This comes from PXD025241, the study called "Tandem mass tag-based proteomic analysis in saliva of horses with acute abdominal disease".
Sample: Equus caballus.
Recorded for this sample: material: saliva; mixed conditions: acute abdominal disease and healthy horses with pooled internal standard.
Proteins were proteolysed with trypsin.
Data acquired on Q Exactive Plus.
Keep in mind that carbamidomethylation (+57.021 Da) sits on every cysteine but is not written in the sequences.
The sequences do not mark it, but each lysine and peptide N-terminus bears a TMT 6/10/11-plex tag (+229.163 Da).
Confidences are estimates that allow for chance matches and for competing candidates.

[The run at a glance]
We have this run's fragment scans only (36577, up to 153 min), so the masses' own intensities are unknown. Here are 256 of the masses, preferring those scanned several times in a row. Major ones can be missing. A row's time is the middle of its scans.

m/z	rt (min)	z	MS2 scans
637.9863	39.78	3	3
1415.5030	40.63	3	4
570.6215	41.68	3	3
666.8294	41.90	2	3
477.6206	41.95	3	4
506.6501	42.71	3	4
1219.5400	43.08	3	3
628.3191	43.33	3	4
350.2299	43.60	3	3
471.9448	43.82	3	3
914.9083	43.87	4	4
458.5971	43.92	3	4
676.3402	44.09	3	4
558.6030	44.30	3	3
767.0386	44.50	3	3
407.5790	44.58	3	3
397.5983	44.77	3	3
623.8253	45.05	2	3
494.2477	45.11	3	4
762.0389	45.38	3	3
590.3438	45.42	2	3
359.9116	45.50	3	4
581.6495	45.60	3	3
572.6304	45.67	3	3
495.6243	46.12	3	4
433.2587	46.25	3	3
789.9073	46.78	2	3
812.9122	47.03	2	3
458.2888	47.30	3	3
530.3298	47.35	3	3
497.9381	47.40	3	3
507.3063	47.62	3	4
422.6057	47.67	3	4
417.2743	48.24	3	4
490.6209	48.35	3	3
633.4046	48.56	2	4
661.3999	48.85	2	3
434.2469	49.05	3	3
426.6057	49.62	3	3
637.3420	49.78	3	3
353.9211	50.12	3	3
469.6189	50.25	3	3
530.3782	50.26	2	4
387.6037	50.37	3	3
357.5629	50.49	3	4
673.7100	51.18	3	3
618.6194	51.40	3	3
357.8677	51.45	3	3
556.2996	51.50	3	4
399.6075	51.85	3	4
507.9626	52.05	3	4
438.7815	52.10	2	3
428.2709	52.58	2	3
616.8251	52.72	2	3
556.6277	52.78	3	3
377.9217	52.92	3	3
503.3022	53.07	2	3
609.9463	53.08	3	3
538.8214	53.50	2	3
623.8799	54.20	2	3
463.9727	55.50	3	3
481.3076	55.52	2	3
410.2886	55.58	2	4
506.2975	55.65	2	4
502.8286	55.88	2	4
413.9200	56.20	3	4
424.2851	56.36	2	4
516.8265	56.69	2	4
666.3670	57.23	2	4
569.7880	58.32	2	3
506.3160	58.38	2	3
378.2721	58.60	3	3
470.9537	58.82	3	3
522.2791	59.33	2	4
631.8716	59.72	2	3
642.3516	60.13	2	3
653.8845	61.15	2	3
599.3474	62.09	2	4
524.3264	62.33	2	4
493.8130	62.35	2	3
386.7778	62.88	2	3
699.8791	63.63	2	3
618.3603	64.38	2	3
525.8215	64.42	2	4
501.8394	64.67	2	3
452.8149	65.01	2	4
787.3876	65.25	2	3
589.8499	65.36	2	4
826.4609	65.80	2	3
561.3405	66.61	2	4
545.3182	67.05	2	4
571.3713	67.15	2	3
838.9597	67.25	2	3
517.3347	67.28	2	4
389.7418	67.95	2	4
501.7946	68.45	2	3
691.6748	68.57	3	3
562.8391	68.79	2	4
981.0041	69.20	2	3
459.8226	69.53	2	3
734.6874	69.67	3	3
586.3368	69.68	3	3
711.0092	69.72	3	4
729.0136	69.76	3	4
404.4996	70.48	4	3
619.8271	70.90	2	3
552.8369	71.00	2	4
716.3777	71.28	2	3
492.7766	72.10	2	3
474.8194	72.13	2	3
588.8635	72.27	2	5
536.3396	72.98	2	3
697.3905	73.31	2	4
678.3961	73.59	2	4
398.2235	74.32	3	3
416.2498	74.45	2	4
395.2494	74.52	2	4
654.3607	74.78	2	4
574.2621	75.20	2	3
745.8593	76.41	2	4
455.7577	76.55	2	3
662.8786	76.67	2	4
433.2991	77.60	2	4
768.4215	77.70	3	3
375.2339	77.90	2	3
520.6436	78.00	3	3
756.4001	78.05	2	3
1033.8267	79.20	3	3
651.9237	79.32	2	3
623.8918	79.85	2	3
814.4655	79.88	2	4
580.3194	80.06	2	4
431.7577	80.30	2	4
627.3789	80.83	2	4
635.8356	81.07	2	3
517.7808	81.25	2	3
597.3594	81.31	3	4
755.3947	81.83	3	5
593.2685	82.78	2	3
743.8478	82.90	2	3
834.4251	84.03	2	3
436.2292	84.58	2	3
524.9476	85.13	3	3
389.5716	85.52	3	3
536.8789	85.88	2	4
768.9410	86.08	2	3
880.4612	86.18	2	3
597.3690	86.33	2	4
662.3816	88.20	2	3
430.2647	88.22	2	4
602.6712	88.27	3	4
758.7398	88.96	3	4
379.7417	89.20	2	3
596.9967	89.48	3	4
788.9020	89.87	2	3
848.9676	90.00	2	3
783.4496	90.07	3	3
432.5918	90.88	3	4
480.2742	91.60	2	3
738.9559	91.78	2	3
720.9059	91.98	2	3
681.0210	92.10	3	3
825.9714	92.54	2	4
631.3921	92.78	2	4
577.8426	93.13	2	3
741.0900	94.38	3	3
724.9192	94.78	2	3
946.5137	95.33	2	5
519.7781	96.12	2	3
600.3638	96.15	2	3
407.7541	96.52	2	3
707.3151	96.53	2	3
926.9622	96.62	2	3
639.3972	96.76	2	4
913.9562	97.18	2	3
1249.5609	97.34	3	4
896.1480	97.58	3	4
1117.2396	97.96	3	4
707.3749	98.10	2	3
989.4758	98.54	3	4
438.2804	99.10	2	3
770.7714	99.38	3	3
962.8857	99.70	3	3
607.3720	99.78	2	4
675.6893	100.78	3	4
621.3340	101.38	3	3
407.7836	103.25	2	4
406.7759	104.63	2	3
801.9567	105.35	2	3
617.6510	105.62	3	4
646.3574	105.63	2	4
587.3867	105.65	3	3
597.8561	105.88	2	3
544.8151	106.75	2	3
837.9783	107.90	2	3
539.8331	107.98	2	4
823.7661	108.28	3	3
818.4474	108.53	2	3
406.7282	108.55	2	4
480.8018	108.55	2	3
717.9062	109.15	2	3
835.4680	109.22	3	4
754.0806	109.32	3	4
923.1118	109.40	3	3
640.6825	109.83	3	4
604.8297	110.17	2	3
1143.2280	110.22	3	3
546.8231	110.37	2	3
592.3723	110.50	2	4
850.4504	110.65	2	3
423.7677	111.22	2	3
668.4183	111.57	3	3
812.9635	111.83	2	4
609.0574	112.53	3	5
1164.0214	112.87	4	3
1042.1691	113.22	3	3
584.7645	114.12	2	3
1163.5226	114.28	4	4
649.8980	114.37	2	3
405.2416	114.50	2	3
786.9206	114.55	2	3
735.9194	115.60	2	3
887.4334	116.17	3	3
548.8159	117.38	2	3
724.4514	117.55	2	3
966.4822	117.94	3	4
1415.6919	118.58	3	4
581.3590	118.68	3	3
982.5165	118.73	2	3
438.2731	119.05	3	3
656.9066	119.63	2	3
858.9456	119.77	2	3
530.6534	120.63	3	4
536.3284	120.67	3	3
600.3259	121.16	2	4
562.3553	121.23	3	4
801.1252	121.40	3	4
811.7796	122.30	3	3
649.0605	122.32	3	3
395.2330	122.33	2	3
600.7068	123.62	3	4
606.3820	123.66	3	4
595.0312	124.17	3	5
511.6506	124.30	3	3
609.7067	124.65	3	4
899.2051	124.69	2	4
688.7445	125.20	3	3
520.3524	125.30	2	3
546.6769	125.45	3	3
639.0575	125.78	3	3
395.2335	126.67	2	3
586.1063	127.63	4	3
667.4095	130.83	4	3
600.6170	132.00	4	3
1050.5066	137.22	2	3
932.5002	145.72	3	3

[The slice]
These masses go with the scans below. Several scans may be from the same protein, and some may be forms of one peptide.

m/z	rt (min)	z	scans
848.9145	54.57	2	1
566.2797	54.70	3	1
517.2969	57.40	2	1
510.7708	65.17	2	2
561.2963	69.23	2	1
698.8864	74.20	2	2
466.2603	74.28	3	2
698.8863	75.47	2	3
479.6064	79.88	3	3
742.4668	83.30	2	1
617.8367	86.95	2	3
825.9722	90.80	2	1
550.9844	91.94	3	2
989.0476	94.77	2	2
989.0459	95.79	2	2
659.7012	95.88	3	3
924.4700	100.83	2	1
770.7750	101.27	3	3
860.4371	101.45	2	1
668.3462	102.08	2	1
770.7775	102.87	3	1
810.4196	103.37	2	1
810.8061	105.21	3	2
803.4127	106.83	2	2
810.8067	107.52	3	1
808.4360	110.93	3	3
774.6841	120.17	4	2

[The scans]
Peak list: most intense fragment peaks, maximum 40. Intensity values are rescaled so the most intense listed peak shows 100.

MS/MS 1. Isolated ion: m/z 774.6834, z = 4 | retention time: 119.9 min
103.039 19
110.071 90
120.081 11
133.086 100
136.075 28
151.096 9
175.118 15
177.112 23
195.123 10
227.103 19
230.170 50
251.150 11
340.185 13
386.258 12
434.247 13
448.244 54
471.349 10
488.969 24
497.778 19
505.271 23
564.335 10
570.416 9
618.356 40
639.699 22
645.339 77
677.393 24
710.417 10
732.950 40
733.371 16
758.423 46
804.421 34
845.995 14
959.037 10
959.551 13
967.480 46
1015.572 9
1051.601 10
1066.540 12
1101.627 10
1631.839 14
Assigned peaks:
Imm-H: 110.071
b4: 645.339
y4: 448.244
cleaved tag: 230.170
b5: 758.423
y9: 967.480
b9²⁺: 732.950
y6: 618.356
y8: 804.421
Imm-Y: 136.075
b14³⁺: 677.393
b9³⁺: 488.969
y5: 505.271
b13³⁺: 639.699
internal PE: 227.103
b7²⁺: 497.778
y1: 175.118
y15: 1631.839
b11²⁺: 845.995
internal PEL: 340.185
y10: 1066.540
internal LH: 251.150
b13²⁺: 959.037
b11³⁺: 564.335
internal LK: 471.349
b15³⁺: 710.417
internal VLK: 570.416
b14²⁺: 1015.572
Peptide: SNVDLHVLKPEPELVYADLGSSVR (0.99)
Source protein: Polymeric immunoglobulin receptor (PIGR, A0A9L0T780)

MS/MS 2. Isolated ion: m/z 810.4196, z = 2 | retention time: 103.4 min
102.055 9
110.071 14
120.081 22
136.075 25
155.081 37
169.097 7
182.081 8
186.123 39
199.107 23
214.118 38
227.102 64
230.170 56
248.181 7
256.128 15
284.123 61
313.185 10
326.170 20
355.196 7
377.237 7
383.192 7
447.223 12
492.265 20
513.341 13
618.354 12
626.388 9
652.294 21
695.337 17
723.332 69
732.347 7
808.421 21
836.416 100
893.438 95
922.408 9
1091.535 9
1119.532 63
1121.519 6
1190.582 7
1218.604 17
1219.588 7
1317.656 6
Assigned peaks:
b5: 836.416
b6: 893.438
b4: 723.332
internal PE: 227.102
b8: 1119.532
internal GPE: 284.123
cleaved tag: 230.170
internal VN-CO: 186.123
internal VN: 214.118
internal GP: 155.081
internal PE-CO: 199.107
Imm-F: 120.081
a5: 808.421
b3: 652.294
b2: 492.265
internal PEV: 326.170
b9: 1218.604
a4: 695.337
internal VVN: 313.185
a8: 1091.535
Imm-E: 102.055
b1: 377.237
internal GPEV: 383.192
b10: 1317.656
Peptide: FDCALGPEVVNVA (0.99)
Source protein: Polymeric immunoglobulin receptor (PIGR, A0A9L0T780)

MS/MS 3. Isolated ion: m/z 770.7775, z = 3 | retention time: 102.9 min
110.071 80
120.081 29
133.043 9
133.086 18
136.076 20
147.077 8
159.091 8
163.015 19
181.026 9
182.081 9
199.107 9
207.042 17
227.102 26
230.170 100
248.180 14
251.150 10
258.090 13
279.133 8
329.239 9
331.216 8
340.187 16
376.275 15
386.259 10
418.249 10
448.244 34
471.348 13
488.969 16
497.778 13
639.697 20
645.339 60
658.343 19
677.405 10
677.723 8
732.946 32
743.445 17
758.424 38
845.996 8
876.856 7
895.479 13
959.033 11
Relative to scan 1, this peptide measures about 785.39 Da lighter. The peaks in common include scan 1's b4, b5, b7²⁺, b9²⁺, b11²⁺ and b13²⁺. Shifted by that mass: that scan's y9 to 182.081 (y1 here).
Assigned peaks:
cleaved tag: 230.170
Imm-H: 110.071
b4: 645.339
b5: 758.424
b6²⁺: 448.244
b9²⁺: 732.946
internal PE: 227.102
Imm-Y: 136.076
internal PEL: 340.187
b6: 895.479
b7²⁺: 497.778
internal LK: 471.348
b13²⁺: 959.033
internal LH: 251.150
internal PE-CO: 199.107
y1: 182.081
b11²⁺: 845.996
Peptide: SNVDLHVLKPEPELVY (0.99)
Source protein: Polymeric immunoglobulin receptor (PIGR, A0A9L0T780)

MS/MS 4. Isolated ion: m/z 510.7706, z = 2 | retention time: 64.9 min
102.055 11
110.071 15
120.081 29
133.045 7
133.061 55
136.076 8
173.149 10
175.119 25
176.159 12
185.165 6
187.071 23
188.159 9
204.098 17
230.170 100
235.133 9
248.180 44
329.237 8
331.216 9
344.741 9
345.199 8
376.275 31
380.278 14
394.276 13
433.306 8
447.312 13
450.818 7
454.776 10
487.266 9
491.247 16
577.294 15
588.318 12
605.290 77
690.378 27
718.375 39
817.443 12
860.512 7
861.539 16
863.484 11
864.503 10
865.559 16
Assigned peaks:
cleaved tag: 230.170
b3: 605.290
y1: 133.061
b4: 718.375
a4: 690.378
y2-NH3: 187.071
y2: 204.098
b2: 491.247
a3: 577.294
b5: 817.443
b1: 331.216
Peptide: TCNLVAN (0.99)
Source protein: Polymeric immunoglobulin receptor (PIGR, A0A9L0T780)

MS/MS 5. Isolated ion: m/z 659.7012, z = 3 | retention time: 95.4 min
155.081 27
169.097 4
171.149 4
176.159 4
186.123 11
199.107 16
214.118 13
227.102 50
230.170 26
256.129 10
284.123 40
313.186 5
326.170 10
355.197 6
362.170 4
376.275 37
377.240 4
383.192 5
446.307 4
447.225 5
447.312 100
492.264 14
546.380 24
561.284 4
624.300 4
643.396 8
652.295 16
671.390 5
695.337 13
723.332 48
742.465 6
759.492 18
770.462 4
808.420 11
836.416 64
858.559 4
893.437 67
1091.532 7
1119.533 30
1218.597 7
Relative to scan 2, this peptide measures about 357.26 Da heavier. Shared peaks include scan 2's b1, b2, b3, b4, b5, b6, b8 and b9.
Assigned peaks:
y2: 447.312
b6: 893.437
b5: 836.416
internal PE: 227.102
b4: 723.332
internal GPE: 284.123
y1: 376.275
b8: 1119.533
internal GP: 155.081
cleaved tag: 230.170
y3: 546.380
y5: 759.492
internal PE-CO: 199.107
b3: 652.295
b2: 492.264
a4: 695.337
internal VN: 214.118
a5: 808.420
internal VN-CO: 186.123
internal PEV: 326.170
y4-NH3: 643.396
b9: 1218.597
a8: 1091.532
y5-NH3: 742.465
internal GPEV: 383.192
internal VVN: 313.186
a3: 624.300
b1: 377.240
y6: 858.559
Peptide: FDCALGPEVVNVAK (0.99)
Source protein: Polymeric immunoglobulin receptor (PIGR, A0A9L0T780)

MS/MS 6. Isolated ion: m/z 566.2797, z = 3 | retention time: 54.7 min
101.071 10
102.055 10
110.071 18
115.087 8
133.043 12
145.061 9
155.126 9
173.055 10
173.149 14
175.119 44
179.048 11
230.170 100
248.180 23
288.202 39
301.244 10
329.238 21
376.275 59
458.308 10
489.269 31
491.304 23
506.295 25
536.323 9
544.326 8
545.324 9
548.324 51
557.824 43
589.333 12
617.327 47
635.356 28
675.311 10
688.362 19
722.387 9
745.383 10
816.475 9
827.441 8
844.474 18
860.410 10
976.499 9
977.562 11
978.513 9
Assigned peaks:
cleaved tag: 230.170
y1: 376.275
y3: 548.324
b3: 617.327
b2: 489.269
y4: 635.356
y2: 491.304
b1: 329.238
b4: 688.362
Imm-C(cam): 133.043
a3: 589.333
b6: 860.410
Imm-Q: 101.071
b5: 745.383
a1: 301.244
y5: 722.387
Peptide: VCQAGDDSSGDK (0.99)
Source protein: Polymeric immunoglobulin receptor (PIGR, A0A9L0T780)

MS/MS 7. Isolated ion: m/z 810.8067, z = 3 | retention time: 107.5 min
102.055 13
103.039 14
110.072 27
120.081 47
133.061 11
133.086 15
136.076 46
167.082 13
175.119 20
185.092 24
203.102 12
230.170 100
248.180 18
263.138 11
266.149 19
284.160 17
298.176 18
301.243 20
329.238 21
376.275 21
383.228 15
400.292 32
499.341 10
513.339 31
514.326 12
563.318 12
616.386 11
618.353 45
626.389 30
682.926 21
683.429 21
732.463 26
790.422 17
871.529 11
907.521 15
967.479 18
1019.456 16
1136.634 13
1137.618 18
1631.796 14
Against scan 1, the neutral mass is about 665.31 Da lighter. Shared peaks include that scan's y1, y6 and y9. Shifted by that mass, divided by the ion's charge: that scan's b9²⁺ to 400.292 (b3²⁺ here), b11²⁺ to 513.339 (b5²⁺ here), b13²⁺ to 626.389 (b7²⁺ here), b14²⁺ to 682.926 (b8²⁺ here).
Assigned peaks:
cleaved tag: 230.170
Imm-Y: 136.076
y6: 618.353
b3²⁺: 400.292
b5²⁺: 513.339
b7²⁺: 626.389
b9²⁺: 732.463
b8²⁺+i: 683.429
b1: 329.238
b8²⁺: 682.926
a1: 301.243
y1: 175.119
y9: 967.479
y15: 1631.796
Imm-E: 102.055
Peptide: VLKPEPELVYADLGSSVR (0.90)
Source protein: Polymeric immunoglobulin receptor (PIGR, A0A9L0T780)

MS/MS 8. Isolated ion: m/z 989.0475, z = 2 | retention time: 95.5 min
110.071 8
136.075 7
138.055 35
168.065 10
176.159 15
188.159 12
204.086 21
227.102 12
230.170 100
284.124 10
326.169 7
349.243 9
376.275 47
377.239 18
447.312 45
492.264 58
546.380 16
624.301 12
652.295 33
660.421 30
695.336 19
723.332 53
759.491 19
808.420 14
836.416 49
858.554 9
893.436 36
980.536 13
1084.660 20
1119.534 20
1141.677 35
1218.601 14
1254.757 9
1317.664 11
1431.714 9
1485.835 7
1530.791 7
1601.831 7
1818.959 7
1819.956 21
Same neutral mass as scan 5, at another charge and at about the same time. The peaks in common include scan 5's b6, b8, b9, y1, y2, y3, y5 and y6.
Assigned peaks:
cleaved tag: 230.170
b2: 492.264
b4: 723.332
b5: 836.416
y1: 376.275
y2: 447.312
b6: 893.436
y9: 1141.677
b3: 652.295
y4: 660.421
b8: 1119.534
y8: 1084.660
y5: 759.491
a4: 695.336
b1: 377.239
y3: 546.380
a5: 808.420
b9: 1218.601
precursor-NH3²⁺: 980.536
internal PE: 227.102
a3: 624.301
b10: 1317.664
internal GPE: 284.124
a1: 349.243
y10: 1254.757
b11: 1431.714
y6: 858.554
b13: 1601.831
internal PEV: 326.169
y12: 1485.835
b12: 1530.791
Peptide: FDCALGPEVVNVAK (0.99)
Source protein: Polymeric immunoglobulin receptor (PIGR, A0A9L0T780)

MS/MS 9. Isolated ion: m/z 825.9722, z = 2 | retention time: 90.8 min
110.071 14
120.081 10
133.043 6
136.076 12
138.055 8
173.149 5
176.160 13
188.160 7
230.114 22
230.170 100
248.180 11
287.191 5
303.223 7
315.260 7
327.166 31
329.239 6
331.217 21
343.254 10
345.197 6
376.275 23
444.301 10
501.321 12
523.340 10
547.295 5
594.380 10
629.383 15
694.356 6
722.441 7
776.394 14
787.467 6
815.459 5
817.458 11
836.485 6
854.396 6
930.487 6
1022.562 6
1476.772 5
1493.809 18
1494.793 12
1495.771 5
Assigned peaks:
cleaved tag: 230.170
y1: 376.275
b1: 331.217
b4: 629.383
b3: 501.321
precursor-NH3²⁺: 817.458
y3: 594.380
y2: 523.340
b2: 444.301
Imm-F: 120.081
y4: 722.441
a1: 303.223
a5: 787.467
y6: 1022.562
y5: 836.485
b5: 815.459
Peptide: TLGQWNQAFK (0.99)
Source protein: Polymeric immunoglobulin receptor (PIGR, A0A9L0T780)

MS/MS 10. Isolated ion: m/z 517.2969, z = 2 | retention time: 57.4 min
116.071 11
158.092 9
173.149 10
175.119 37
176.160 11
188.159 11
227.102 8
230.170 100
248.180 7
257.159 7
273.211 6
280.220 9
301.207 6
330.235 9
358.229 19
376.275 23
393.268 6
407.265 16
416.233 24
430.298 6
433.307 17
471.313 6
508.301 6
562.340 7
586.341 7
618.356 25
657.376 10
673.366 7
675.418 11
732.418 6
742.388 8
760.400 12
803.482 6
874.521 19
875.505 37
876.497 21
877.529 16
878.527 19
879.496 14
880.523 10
Assigned peaks:
cleaved tag: 230.170
y1: 175.119
y6: 618.356
b2: 416.233
b6: 760.400
y1-NH3: 158.092
b6-H2O: 742.388
b5: 673.366
b4: 586.341
y2-NH3: 257.159
a1: 273.211
b1: 301.207
Peptide: ADLGSSVR (0.99)
Source protein: Polymeric immunoglobulin receptor (PIGR, A0A9L0T780)

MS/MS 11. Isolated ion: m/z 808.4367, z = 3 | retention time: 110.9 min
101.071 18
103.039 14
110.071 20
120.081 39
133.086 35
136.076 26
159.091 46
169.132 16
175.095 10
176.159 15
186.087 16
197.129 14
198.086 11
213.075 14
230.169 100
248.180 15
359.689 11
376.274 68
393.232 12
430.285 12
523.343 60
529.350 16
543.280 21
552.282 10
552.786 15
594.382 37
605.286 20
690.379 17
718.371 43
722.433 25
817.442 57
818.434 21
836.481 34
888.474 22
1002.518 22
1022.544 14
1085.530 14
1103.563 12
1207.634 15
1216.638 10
Relative to scan 9, this peptide measures about 772.36 Da heavier. Shared peaks include that scan's y1, y2, y3, y4, y5 and y6. Shifted by that mass: scan 9's b1 to 1103.563 (b8 here), b2 to 1216.638 (b9 here).
Assigned peaks:
cleaved tag: 230.169
y1: 376.274
y2: 523.343
b5: 817.442
Imm-W: 159.091
b4: 718.371
Imm-F: 120.081
y3: 594.382
y5: 836.481
y4: 722.433
b7: 1002.518
b6: 888.474
b3: 605.286
Imm-Q: 101.071
a4: 690.379
internal AN: 186.087
y8: 1207.634
y6: 1022.544
b8: 1103.563
b9: 1216.638
Peptide: TCNLVANTLGQWNQAFK (0.99)
Source protein: Polymeric immunoglobulin receptor (PIGR, A0A9L0T780)

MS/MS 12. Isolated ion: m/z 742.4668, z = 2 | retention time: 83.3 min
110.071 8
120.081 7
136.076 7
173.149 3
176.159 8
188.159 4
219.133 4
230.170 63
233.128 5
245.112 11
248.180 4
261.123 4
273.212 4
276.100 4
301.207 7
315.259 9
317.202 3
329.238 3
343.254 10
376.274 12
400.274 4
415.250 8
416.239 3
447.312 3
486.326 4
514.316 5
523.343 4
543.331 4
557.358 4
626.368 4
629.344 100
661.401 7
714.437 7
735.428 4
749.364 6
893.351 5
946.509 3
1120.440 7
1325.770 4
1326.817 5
Relative to scan 8, the neutral mass is about 493.16 Da lighter. The peaks in common include that scan's y1 and y2. Moved by the same mass: scan 8's b5 to 343.254 (b1 here), b6 to 400.274 (b2 here), b8 to 626.368 (b4 here).
Assigned peaks:
cleaved tag: 230.170
y1: 376.274
b1: 343.254
a1: 315.259
b2: 400.274
b4: 626.368
y2: 447.312
Peptide: LGPEVVNVAK (0.80); or other (0.20)
Source protein: Polymeric immunoglobulin receptor (PIGR, A0A9L0T780), if the peptide is right

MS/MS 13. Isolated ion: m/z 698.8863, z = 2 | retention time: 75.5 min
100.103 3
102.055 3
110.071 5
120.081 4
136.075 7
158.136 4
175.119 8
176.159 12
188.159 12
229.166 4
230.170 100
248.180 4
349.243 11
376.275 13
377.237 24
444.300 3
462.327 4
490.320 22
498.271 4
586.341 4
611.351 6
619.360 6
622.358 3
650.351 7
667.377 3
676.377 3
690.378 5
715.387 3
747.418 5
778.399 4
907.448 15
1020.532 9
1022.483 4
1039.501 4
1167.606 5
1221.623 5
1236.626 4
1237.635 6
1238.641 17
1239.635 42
Assigned peaks:
cleaved tag: 230.170
b1: 377.237
b2: 490.320
b5: 907.448
y1: 376.275
a1: 349.243
y6: 1020.532
b3: 650.351
y3: 619.360
precursor-NH3²⁺: 690.378
y4: 747.418
Imm-F: 120.081
b4: 778.399
a2: 462.327
Imm-E: 102.055
a3: 622.358
Peptide: FLCQENK (0.99)
Source protein: Polymeric immunoglobulin receptor (PIGR, A0A9L0T780)

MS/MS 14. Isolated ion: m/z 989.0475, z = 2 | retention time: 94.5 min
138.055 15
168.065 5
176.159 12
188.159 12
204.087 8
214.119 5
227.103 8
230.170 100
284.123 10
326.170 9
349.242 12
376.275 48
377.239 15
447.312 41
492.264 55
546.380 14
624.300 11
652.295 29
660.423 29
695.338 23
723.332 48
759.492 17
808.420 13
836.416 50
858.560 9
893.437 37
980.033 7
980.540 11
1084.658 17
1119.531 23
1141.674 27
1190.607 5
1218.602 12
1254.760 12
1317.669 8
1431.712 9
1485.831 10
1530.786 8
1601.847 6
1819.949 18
The same precursor as scan 8. Recurring here: scan 8's y3, y4, y5, y6, y8, y9, y10 and y12.
Assigned peaks:
cleaved tag: 230.170
b2: 492.264
b5: 836.416
b4: 723.332
y1: 376.275
y2: 447.312
b6: 893.437
b3: 652.295
y4: 660.423
y9: 1141.674
a4: 695.338
b8: 1119.531
y5: 759.492
y8: 1084.658
b1: 377.239
y3: 546.380
a5: 808.420
a1: 349.242
b9: 1218.602
y10: 1254.760
a3: 624.300
precursor-NH3²⁺: 980.540
internal GPE: 284.123
y12: 1485.831
b11: 1431.712
internal PEV: 326.170
y6: 858.560
internal PE: 227.103
b10: 1317.669
b12: 1530.786
precursor-H2O²⁺: 980.033
a9: 1190.607
internal VN: 214.119
Peptide: FDCALGPEVVNVAK (0.99)
Source protein: Polymeric immunoglobulin receptor (PIGR, A0A9L0T780)

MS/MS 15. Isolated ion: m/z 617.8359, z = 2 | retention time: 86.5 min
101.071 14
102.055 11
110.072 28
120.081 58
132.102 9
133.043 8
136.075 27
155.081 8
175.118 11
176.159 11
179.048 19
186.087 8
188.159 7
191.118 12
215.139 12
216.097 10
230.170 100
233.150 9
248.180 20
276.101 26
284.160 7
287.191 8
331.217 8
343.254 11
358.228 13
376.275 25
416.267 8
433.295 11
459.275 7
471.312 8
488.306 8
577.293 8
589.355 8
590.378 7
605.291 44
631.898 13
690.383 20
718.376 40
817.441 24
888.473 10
Against scan 4, this peptide measures about 214.13 Da heavier. Shared peaks include scan 4's b1, b3, b4 and b5.
Assigned peaks:
cleaved tag: 230.170
b3: 605.291
b4: 718.376
b5: 817.441
a4: 690.383
y2-H2O: 215.139
b6: 888.473
y1: 132.102
y2: 233.150
Imm-C(cam): 133.043
b1: 331.217
a3: 577.293
Peptide: TCNLVANTL (0.99)
Source protein: Polymeric immunoglobulin receptor (PIGR, A0A9L0T780)

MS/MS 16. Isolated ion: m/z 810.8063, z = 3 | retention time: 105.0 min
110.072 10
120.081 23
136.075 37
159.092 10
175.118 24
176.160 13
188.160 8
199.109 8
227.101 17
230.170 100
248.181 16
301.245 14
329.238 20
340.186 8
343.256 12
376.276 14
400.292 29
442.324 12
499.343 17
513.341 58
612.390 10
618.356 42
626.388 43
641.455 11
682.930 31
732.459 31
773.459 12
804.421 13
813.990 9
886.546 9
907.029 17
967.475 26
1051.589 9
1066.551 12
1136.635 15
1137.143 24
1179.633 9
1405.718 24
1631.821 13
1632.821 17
The same precursor as scan 7, but 3 min earlier. The peaks in common include scan 7's b5²⁺, b7²⁺, b8²⁺, b9²⁺, y1, y6, y9 and y15.
Assigned peaks:
cleaved tag: 230.170
b5²⁺: 513.341
b7²⁺: 626.388
y6: 618.356
Imm-Y: 136.075
b9²⁺: 732.459
b8²⁺: 682.930
b3²⁺: 400.292
y9: 967.475
y1: 175.118
y13: 1405.718
b1: 329.238
b12²⁺: 907.029
y15+i: 1632.821
internal PE: 227.101
a1: 301.245
y15: 1631.821
y8: 804.421
y10: 1066.551
b2: 442.324
b10²⁺: 813.990
y17²⁺: 1051.589
y11: 1179.633
internal PEL: 340.186
internal PE-CO: 199.109
Peptide: VLKPEPELVYADLGSSVR (0.99)
Source protein: Polymeric immunoglobulin receptor (PIGR, A0A9L0T780)

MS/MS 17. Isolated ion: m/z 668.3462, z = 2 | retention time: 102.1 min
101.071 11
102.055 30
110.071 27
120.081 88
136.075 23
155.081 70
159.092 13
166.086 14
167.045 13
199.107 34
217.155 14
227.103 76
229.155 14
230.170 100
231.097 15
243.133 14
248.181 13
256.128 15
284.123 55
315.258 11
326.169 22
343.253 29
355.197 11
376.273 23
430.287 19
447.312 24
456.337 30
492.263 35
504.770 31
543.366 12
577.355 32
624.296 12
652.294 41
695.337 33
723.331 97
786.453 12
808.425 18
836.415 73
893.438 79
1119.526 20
Relative to scan 2, this peptide measures about 284.15 Da lighter. Shared peaks include that scan's b2, b3, b4, b5, b6 and b8.
Assigned peaks:
cleaved tag: 230.170
b4: 723.331
Imm-F: 120.081
b6: 893.438
b5: 836.415
internal GPE: 284.123
b3: 652.294
b2: 492.263
a4: 695.337
Imm-E: 102.055
internal PEV: 326.169
b8: 1119.526
a5: 808.425
y2: 217.155
a3: 624.296
Peptide: FDCALGPEVV (0.99)
Source protein: Polymeric immunoglobulin receptor (PIGR, A0A9L0T780)

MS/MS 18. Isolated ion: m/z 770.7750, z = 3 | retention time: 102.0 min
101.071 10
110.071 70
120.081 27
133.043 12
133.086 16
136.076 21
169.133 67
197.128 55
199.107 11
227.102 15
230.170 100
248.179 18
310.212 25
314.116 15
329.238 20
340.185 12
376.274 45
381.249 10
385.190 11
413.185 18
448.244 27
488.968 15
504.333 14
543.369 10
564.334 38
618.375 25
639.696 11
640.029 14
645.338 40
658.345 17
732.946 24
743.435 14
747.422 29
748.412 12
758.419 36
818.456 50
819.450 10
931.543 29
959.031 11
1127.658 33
The same precursor as scan 3. Recurring here: scan 3's b4, b5, b6²⁺, b9²⁺ and b13²⁺.
Assigned peaks:
cleaved tag: 230.170
Imm-H: 110.071
b4: 645.338
b5: 758.419
b6²⁺: 448.244
b9²⁺: 732.946
Imm-Y: 136.076
internal PEL: 340.185
b13²⁺: 959.031
Peptide: SNVDLHVLKPEPELVY (0.55); or other (0.45)
Source protein: Polymeric immunoglobulin receptor (PIGR, A0A9L0T780), if the peptide is right

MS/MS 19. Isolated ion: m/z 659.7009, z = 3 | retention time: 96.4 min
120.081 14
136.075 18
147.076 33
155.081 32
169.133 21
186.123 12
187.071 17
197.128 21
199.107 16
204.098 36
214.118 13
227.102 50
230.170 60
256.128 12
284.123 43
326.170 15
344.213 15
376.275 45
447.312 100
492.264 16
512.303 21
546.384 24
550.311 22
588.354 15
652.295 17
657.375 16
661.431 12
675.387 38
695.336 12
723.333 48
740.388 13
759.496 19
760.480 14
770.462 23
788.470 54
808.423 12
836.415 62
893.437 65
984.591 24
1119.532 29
The same neutral mass as scan 8, in a different charge state. Shared peaks include scan 8's b4, b5, b6, b8, y1, y2, y3 and y5.
Assigned peaks:
y2: 447.312
b6: 893.437
b5: 836.415
cleaved tag: 230.170
b4: 723.333
y1: 376.275
internal GPE: 284.123
b8: 1119.532
y3: 546.384
y5: 759.496
b3: 652.295
b2: 492.264
internal PEV: 326.170
Imm-F: 120.081
a4: 695.336
a5: 808.423
Peptide: FDCALGPEVVNVAK (0.99)
Source protein: Polymeric immunoglobulin receptor (PIGR, A0A9L0T780)

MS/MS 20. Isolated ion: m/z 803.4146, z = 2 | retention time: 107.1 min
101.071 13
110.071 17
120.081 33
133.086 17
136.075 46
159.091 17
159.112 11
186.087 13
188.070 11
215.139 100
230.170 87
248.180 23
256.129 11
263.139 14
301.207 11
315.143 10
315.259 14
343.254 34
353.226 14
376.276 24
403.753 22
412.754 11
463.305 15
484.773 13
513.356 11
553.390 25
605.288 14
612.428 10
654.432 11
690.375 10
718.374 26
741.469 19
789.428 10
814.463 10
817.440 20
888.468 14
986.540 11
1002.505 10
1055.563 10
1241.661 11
Compared with scan 15, this peptide measures about 371.16 Da heavier. Shared peaks include scan 15's b3, b4, b5 and b6.
Assigned peaks:
cleaved tag: 230.170
b4: 718.374
b5: 817.440
Imm-W: 159.091
b6: 888.468
b3: 605.288
Imm-Q: 101.071
a4: 690.375
y2-H2O: 315.143
b7: 1002.505
Peptide: TCNLVANTLGQW (0.65); or other (0.35)
Source protein: Polymeric immunoglobulin receptor (PIGR, A0A9L0T780), if the peptide is right

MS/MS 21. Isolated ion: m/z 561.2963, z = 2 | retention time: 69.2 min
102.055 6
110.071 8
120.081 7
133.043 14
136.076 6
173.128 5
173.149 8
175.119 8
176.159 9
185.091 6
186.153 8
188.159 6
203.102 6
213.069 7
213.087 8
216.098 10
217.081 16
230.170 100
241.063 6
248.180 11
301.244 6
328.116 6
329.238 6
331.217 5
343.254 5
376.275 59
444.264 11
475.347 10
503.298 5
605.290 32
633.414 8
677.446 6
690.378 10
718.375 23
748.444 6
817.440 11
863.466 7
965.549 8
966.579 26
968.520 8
Relative to scan 4, the neutral mass is about 101.05 Da heavier. Recurring here: that scan's b1, b3, b4 and b5.
Assigned peaks:
cleaved tag: 230.170
b3: 605.290
b4: 718.375
y2-NH3: 217.081
Imm-C(cam): 133.043
b5: 817.440
a4: 690.378
y2-H2O: 216.098
y1-H2O: 102.055
b1: 331.217
Peptide: TCNLVANT (0.95)
Source protein: Polymeric immunoglobulin receptor (PIGR, A0A9L0T780)

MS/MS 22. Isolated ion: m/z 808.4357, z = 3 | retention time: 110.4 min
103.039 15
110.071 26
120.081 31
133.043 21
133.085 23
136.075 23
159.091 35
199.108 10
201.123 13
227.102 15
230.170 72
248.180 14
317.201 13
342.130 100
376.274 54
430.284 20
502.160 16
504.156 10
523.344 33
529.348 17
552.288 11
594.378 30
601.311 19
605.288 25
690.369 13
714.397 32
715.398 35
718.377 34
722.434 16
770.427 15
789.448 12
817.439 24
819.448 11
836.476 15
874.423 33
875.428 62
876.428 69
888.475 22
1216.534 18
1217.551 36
Same precursor as scan 11. The peaks in common include scan 11's b4, b5, b6, y1, y2, y3, y4 and y5.
Assigned peaks:
cleaved tag: 230.170
y1: 376.274
Imm-W: 159.091
b4: 718.377
y2: 523.344
Imm-F: 120.081
y3: 594.378
b3: 605.288
b5: 817.439
b6: 888.475
Imm-C(cam): 133.043
y4: 722.434
y5: 836.476
a5: 789.448
y5-NH3: 819.448
Peptide: TCNLVANTLGQWNQAFK (0.99)
Source protein: Polymeric immunoglobulin receptor (PIGR, A0A9L0T780)

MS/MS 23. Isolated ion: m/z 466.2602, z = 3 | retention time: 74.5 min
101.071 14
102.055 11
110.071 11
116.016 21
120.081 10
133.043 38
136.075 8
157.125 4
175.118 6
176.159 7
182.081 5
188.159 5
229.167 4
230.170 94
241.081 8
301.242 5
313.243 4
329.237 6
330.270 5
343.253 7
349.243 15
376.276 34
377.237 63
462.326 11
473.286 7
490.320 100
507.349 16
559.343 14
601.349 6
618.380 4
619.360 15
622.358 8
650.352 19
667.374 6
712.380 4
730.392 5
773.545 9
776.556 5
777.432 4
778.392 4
Same neutral mass as scan 13, in a different charge state. Shared peaks include that scan's b1, b2, b3, y1 and y3.
Assigned peaks:
b2: 490.320
cleaved tag: 230.170
b1: 377.237
Imm-C(cam): 133.043
y1: 376.276
b3: 650.352
y3: 619.360
a1: 349.243
Imm-Q: 101.071
a2: 462.326
Imm-E: 102.055
Imm-F: 120.081
a3: 622.358
y2-NH3: 473.286
y3-H2O: 601.349
y4-NH3: 730.392
Peptide: FLCQENK (0.95)
Source protein: Polymeric immunoglobulin receptor (PIGR, A0A9L0T780)

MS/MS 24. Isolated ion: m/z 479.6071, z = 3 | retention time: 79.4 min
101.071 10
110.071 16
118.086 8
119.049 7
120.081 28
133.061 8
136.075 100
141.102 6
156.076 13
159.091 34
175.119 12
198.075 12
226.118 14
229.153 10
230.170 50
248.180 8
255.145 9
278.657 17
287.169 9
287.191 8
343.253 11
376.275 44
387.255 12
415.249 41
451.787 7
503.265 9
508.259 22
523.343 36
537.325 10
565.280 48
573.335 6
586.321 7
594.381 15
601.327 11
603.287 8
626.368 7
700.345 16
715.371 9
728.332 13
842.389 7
Compared with scan 9, the neutral mass is about 214.13 Da lighter. Recurring here: scan 9's y1, y2 and y3. Shifted by that mass: scan 9's b3 to 287.191 (b1 here), b4 to 415.249 (b2 here), b5 to 601.327 (b3 here).
Assigned peaks:
cleaved tag: 230.170
y1: 376.275
b2: 415.249
y2: 523.343
Imm-W: 159.091
Imm-F: 120.081
y3: 594.381
a2: 387.255
b3: 601.327
Imm-Q: 101.071
y6-NH3²⁺: 503.265
b4: 715.371
b1: 287.191
a3: 573.335
Peptide: GQWNQAFK (0.99)
Source protein: Polymeric immunoglobulin receptor (PIGR, A0A9L0T780)

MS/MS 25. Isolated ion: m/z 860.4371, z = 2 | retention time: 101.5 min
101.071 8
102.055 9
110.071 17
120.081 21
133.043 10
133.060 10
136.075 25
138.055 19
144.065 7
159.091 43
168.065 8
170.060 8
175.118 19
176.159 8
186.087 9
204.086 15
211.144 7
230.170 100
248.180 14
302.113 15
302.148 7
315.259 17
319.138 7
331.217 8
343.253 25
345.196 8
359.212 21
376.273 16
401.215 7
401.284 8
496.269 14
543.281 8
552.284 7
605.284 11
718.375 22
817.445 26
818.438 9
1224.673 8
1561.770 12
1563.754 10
Relative to scan 15, this peptide measures about 485.20 Da heavier. Recurring here: scan 15's b1, b3, b4 and b5.
Assigned peaks:
cleaved tag: 230.170
Imm-W: 159.091
b5: 817.445
b4: 718.375
y2-NH3: 302.113
b3: 605.284
y1: 133.060
Imm-C(cam): 133.043
b1: 331.217
Imm-Q: 101.071
y2: 319.138
Peptide: TCNLVANTLGQWN (0.99)
Source protein: Polymeric immunoglobulin receptor (PIGR, A0A9L0T780)

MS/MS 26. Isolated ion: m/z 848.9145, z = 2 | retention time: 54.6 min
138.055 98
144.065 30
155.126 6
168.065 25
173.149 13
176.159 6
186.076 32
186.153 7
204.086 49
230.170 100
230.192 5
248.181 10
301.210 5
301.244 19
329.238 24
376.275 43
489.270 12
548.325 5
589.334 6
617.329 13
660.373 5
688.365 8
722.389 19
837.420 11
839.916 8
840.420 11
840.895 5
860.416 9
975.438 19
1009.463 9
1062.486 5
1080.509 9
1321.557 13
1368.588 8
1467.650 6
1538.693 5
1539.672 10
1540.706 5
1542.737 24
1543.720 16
Same neutral mass as scan 6, in a different charge state and at about the same time. Shared peaks include that scan's b1, b2, b3, b4, b6, y1, y3 and y5.
Assigned peaks:
cleaved tag: 230.170
y1: 376.275
b1: 329.238
b7: 975.438
y5: 722.389
a1: 301.244
b11: 1321.557
b3: 617.329
b2: 489.270
y6: 837.420
precursor-H2O²⁺+i: 840.420
y9: 1080.509
b6: 860.416
y8: 1009.463
b4: 688.365
precursor-H2O²⁺: 839.916
y11: 1368.588
a3: 589.334
a4: 660.373
y3: 548.325
b8: 1062.486
Peptide: VCQAGDDSSGDK (0.99)
Source protein: Polymeric immunoglobulin receptor (PIGR, A0A9L0T780)

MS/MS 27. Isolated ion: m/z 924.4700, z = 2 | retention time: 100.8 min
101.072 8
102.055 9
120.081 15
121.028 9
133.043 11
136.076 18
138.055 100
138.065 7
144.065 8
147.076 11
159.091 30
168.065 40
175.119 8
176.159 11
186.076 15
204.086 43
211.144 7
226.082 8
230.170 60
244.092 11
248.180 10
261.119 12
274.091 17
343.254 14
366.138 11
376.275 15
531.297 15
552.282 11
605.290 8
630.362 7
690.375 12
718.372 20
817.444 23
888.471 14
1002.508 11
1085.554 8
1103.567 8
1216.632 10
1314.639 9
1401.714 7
Relative to scan 25, the neutral mass is about 128.07 Da heavier. Recurring here: scan 25's b3, b4 and b5. Moved by the same mass: scan 25's y1 to 261.119 (y2 here).
Assigned peaks:
cleaved tag: 230.170
Imm-W: 159.091
b5: 817.444
b4: 718.372
b6: 888.471
y2: 261.119
a4: 690.375
b7: 1002.508
Imm-C(cam): 133.043
y1: 147.076
y2-NH3: 244.092
b9: 1216.632
b8: 1103.567
b8-H2O: 1085.554
b3: 605.290
Imm-Q: 101.072
b11: 1401.714
Peptide: TCNLVANTLGQWNQ (0.99)
Source protein: Polymeric immunoglobulin receptor (PIGR, A0A9L0T780)

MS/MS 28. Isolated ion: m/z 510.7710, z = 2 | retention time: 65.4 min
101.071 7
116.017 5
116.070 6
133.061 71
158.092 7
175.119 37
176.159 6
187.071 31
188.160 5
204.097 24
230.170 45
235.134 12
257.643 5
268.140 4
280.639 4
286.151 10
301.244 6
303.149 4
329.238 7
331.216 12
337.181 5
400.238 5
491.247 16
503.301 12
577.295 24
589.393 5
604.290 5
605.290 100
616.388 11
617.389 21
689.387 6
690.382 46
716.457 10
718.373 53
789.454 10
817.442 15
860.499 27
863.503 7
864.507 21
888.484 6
Same precursor as scan 4. The peaks in common include that scan's b1, b2, b3, b4, b5, y1 and y2.
Assigned peaks:
b3: 605.290
y1: 133.061
b4: 718.373
a4: 690.382
cleaved tag: 230.170
y2-NH3: 187.071
y2: 204.097
a3: 577.295
b2: 491.247
b5: 817.442
b1: 331.216
b6: 888.484
Peptide: TCNLVAN (0.99)
Source protein: Polymeric immunoglobulin receptor (PIGR, A0A9L0T780)

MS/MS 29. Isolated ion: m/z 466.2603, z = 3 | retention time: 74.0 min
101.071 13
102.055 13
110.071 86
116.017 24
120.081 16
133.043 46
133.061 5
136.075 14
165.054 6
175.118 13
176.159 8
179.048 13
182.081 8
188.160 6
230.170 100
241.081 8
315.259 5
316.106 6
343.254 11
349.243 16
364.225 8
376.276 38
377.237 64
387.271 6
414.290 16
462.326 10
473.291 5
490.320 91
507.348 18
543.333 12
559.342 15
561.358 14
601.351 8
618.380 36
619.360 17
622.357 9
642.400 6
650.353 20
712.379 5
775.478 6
The same precursor as scan 23. The peaks in common include that scan's b1, b2, b3, y1 and y3.
Assigned peaks:
cleaved tag: 230.170
b2: 490.320
b1: 377.237
Imm-C(cam): 133.043
y1: 376.276
b3: 650.353
y3: 619.360
a1: 349.243
Imm-F: 120.081
Imm-Q: 101.071
Imm-E: 102.055
a2: 462.326
a3: 622.357
y3-H2O: 601.351
y2-NH3: 473.291
Peptide: FLCQENK (0.95)
Source protein: Polymeric immunoglobulin receptor (PIGR, A0A9L0T780)

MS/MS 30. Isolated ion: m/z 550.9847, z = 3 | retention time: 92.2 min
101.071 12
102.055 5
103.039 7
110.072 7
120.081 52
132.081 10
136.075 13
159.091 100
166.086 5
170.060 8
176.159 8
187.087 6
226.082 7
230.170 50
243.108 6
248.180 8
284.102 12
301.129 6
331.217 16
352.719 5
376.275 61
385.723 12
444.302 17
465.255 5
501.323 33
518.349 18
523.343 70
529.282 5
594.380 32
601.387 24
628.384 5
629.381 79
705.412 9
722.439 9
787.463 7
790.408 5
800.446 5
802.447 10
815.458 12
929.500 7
The same neutral mass as scan 9, in a different charge state. The peaks in common include scan 9's b2, b3, b4, b5, y1, y2, y3 and y4.
Assigned peaks:
Imm-W: 159.091
b4: 629.381
y2: 523.343
y1: 376.275
Imm-F: 120.081
cleaved tag: 230.170
b3: 501.323
y3: 594.380
a4: 601.387
b2: 444.302
b1: 331.217
b5: 815.458
Imm-Q: 101.071
y4: 722.439
y4-NH3: 705.412
a5: 787.463
b6: 929.500
internal WN: 301.129
internal NQ: 243.108
Peptide: TLGQWNQAFK (0.99)
Source protein: Polymeric immunoglobulin receptor (PIGR, A0A9L0T780)

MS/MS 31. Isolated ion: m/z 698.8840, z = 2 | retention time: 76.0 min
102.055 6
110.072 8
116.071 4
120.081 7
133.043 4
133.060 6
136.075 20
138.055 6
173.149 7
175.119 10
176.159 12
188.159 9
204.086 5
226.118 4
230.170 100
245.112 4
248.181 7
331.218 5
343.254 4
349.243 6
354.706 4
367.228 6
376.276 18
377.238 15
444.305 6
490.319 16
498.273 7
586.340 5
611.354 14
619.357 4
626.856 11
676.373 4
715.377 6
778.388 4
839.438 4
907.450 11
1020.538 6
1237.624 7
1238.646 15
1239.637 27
The same precursor as scan 13. Shared peaks include that scan's b1, b2, b5, y1, y3 and y6.
Assigned peaks:
cleaved tag: 230.170
y1: 376.276
b2: 490.319
b1: 377.238
b5: 907.450
Imm-F: 120.081
y6: 1020.538
a1: 349.243
Imm-E: 102.055
Imm-C(cam): 133.043
y3: 619.357
Peptide: FLCQENK (0.98)
Source protein: Polymeric immunoglobulin receptor (PIGR, A0A9L0T780)

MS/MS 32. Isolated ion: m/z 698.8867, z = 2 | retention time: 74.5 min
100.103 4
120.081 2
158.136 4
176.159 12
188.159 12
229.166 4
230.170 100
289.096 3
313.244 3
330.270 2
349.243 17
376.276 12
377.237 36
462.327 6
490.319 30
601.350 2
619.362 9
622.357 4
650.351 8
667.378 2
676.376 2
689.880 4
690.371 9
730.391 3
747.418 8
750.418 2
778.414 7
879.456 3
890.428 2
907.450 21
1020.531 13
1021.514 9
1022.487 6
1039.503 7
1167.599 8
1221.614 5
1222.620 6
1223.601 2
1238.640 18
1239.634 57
The same neutral mass as scan 23, in a different charge state and at about the same time. Shared peaks include that scan's b1, b2, b3, y1 and y3.
Assigned peaks:
cleaved tag: 230.170
b1: 377.237
b2: 490.319
b5: 907.450
a1: 349.243
y6: 1020.531
y1: 376.276
precursor-NH3²⁺: 690.371
y3: 619.362
y4: 747.418
b3: 650.351
b4: 778.414
a2: 462.327
precursor-H2O²⁺: 689.880
a3: 622.357
a5: 879.456
y4-NH3: 730.391
internal CQ: 289.096
b5-NH3: 890.428
y3-H2O: 601.350
a4: 750.418
Imm-F: 120.081
Peptide: FLCQENK (0.98)
Source protein: Polymeric immunoglobulin receptor (PIGR, A0A9L0T780)

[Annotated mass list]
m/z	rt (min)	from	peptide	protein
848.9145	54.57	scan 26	VCQAGDDSSGDK	PIGR
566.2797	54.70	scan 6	VCQAGDDSSGDK	PIGR
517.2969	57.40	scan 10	ADLGSSVR	PIGR
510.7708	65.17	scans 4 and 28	TCNLVAN	PIGR
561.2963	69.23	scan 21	TCNLVANT	PIGR
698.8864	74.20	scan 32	FLCQENK	PIGR
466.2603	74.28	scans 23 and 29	FLCQENK	PIGR
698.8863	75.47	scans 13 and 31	FLCQENK	PIGR
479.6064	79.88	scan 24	GQWNQAFK	PIGR
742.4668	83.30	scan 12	LGPEVVNVAK (uncertain)	PIGR, if the peptide is right
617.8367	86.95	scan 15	TCNLVANTL	PIGR
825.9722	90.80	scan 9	TLGQWNQAFK	PIGR
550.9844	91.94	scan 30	TLGQWNQAFK	PIGR
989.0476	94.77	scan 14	FDCALGPEVVNVAK	PIGR
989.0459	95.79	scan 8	FDCALGPEVVNVAK	PIGR
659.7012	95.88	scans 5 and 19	FDCALGPEVVNVAK	PIGR
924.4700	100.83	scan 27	TCNLVANTLGQWNQ	PIGR
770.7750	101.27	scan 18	SNVDLHVLKPEPELVY (uncertain)	PIGR, if the peptide is right
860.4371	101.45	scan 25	TCNLVANTLGQWN	PIGR
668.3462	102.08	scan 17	FDCALGPEVV	PIGR
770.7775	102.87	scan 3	SNVDLHVLKPEPELVY	PIGR
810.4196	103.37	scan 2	FDCALGPEVVNVA	PIGR
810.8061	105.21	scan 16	VLKPEPELVYADLGSSVR	PIGR
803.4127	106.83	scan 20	TCNLVANTLGQW (uncertain)	PIGR, if the peptide is right
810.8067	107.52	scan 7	VLKPEPELVYADLGSSVR	PIGR
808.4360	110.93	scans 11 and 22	TCNLVANTLGQWNQAFK	PIGR
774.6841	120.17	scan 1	SNVDLHVLKPEPELVYADLGSSVR	PIGR

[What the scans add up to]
- Scans 1, 2, 3, 4, 5, 6, 7, 8, 9, 10, 11, 13, 14, 15, 16, 17, 19, 21, 22, 23, 24, 25, 26, 27, 28, 29, 30, 31 and 32: 17 peptides of Polymeric immunoglobulin receptor (PIGR, A0A9L0T780). These scans cover residues 320-376 and 379-395 of its 862 residues. Scans 12, 18 and 20 may belong here too.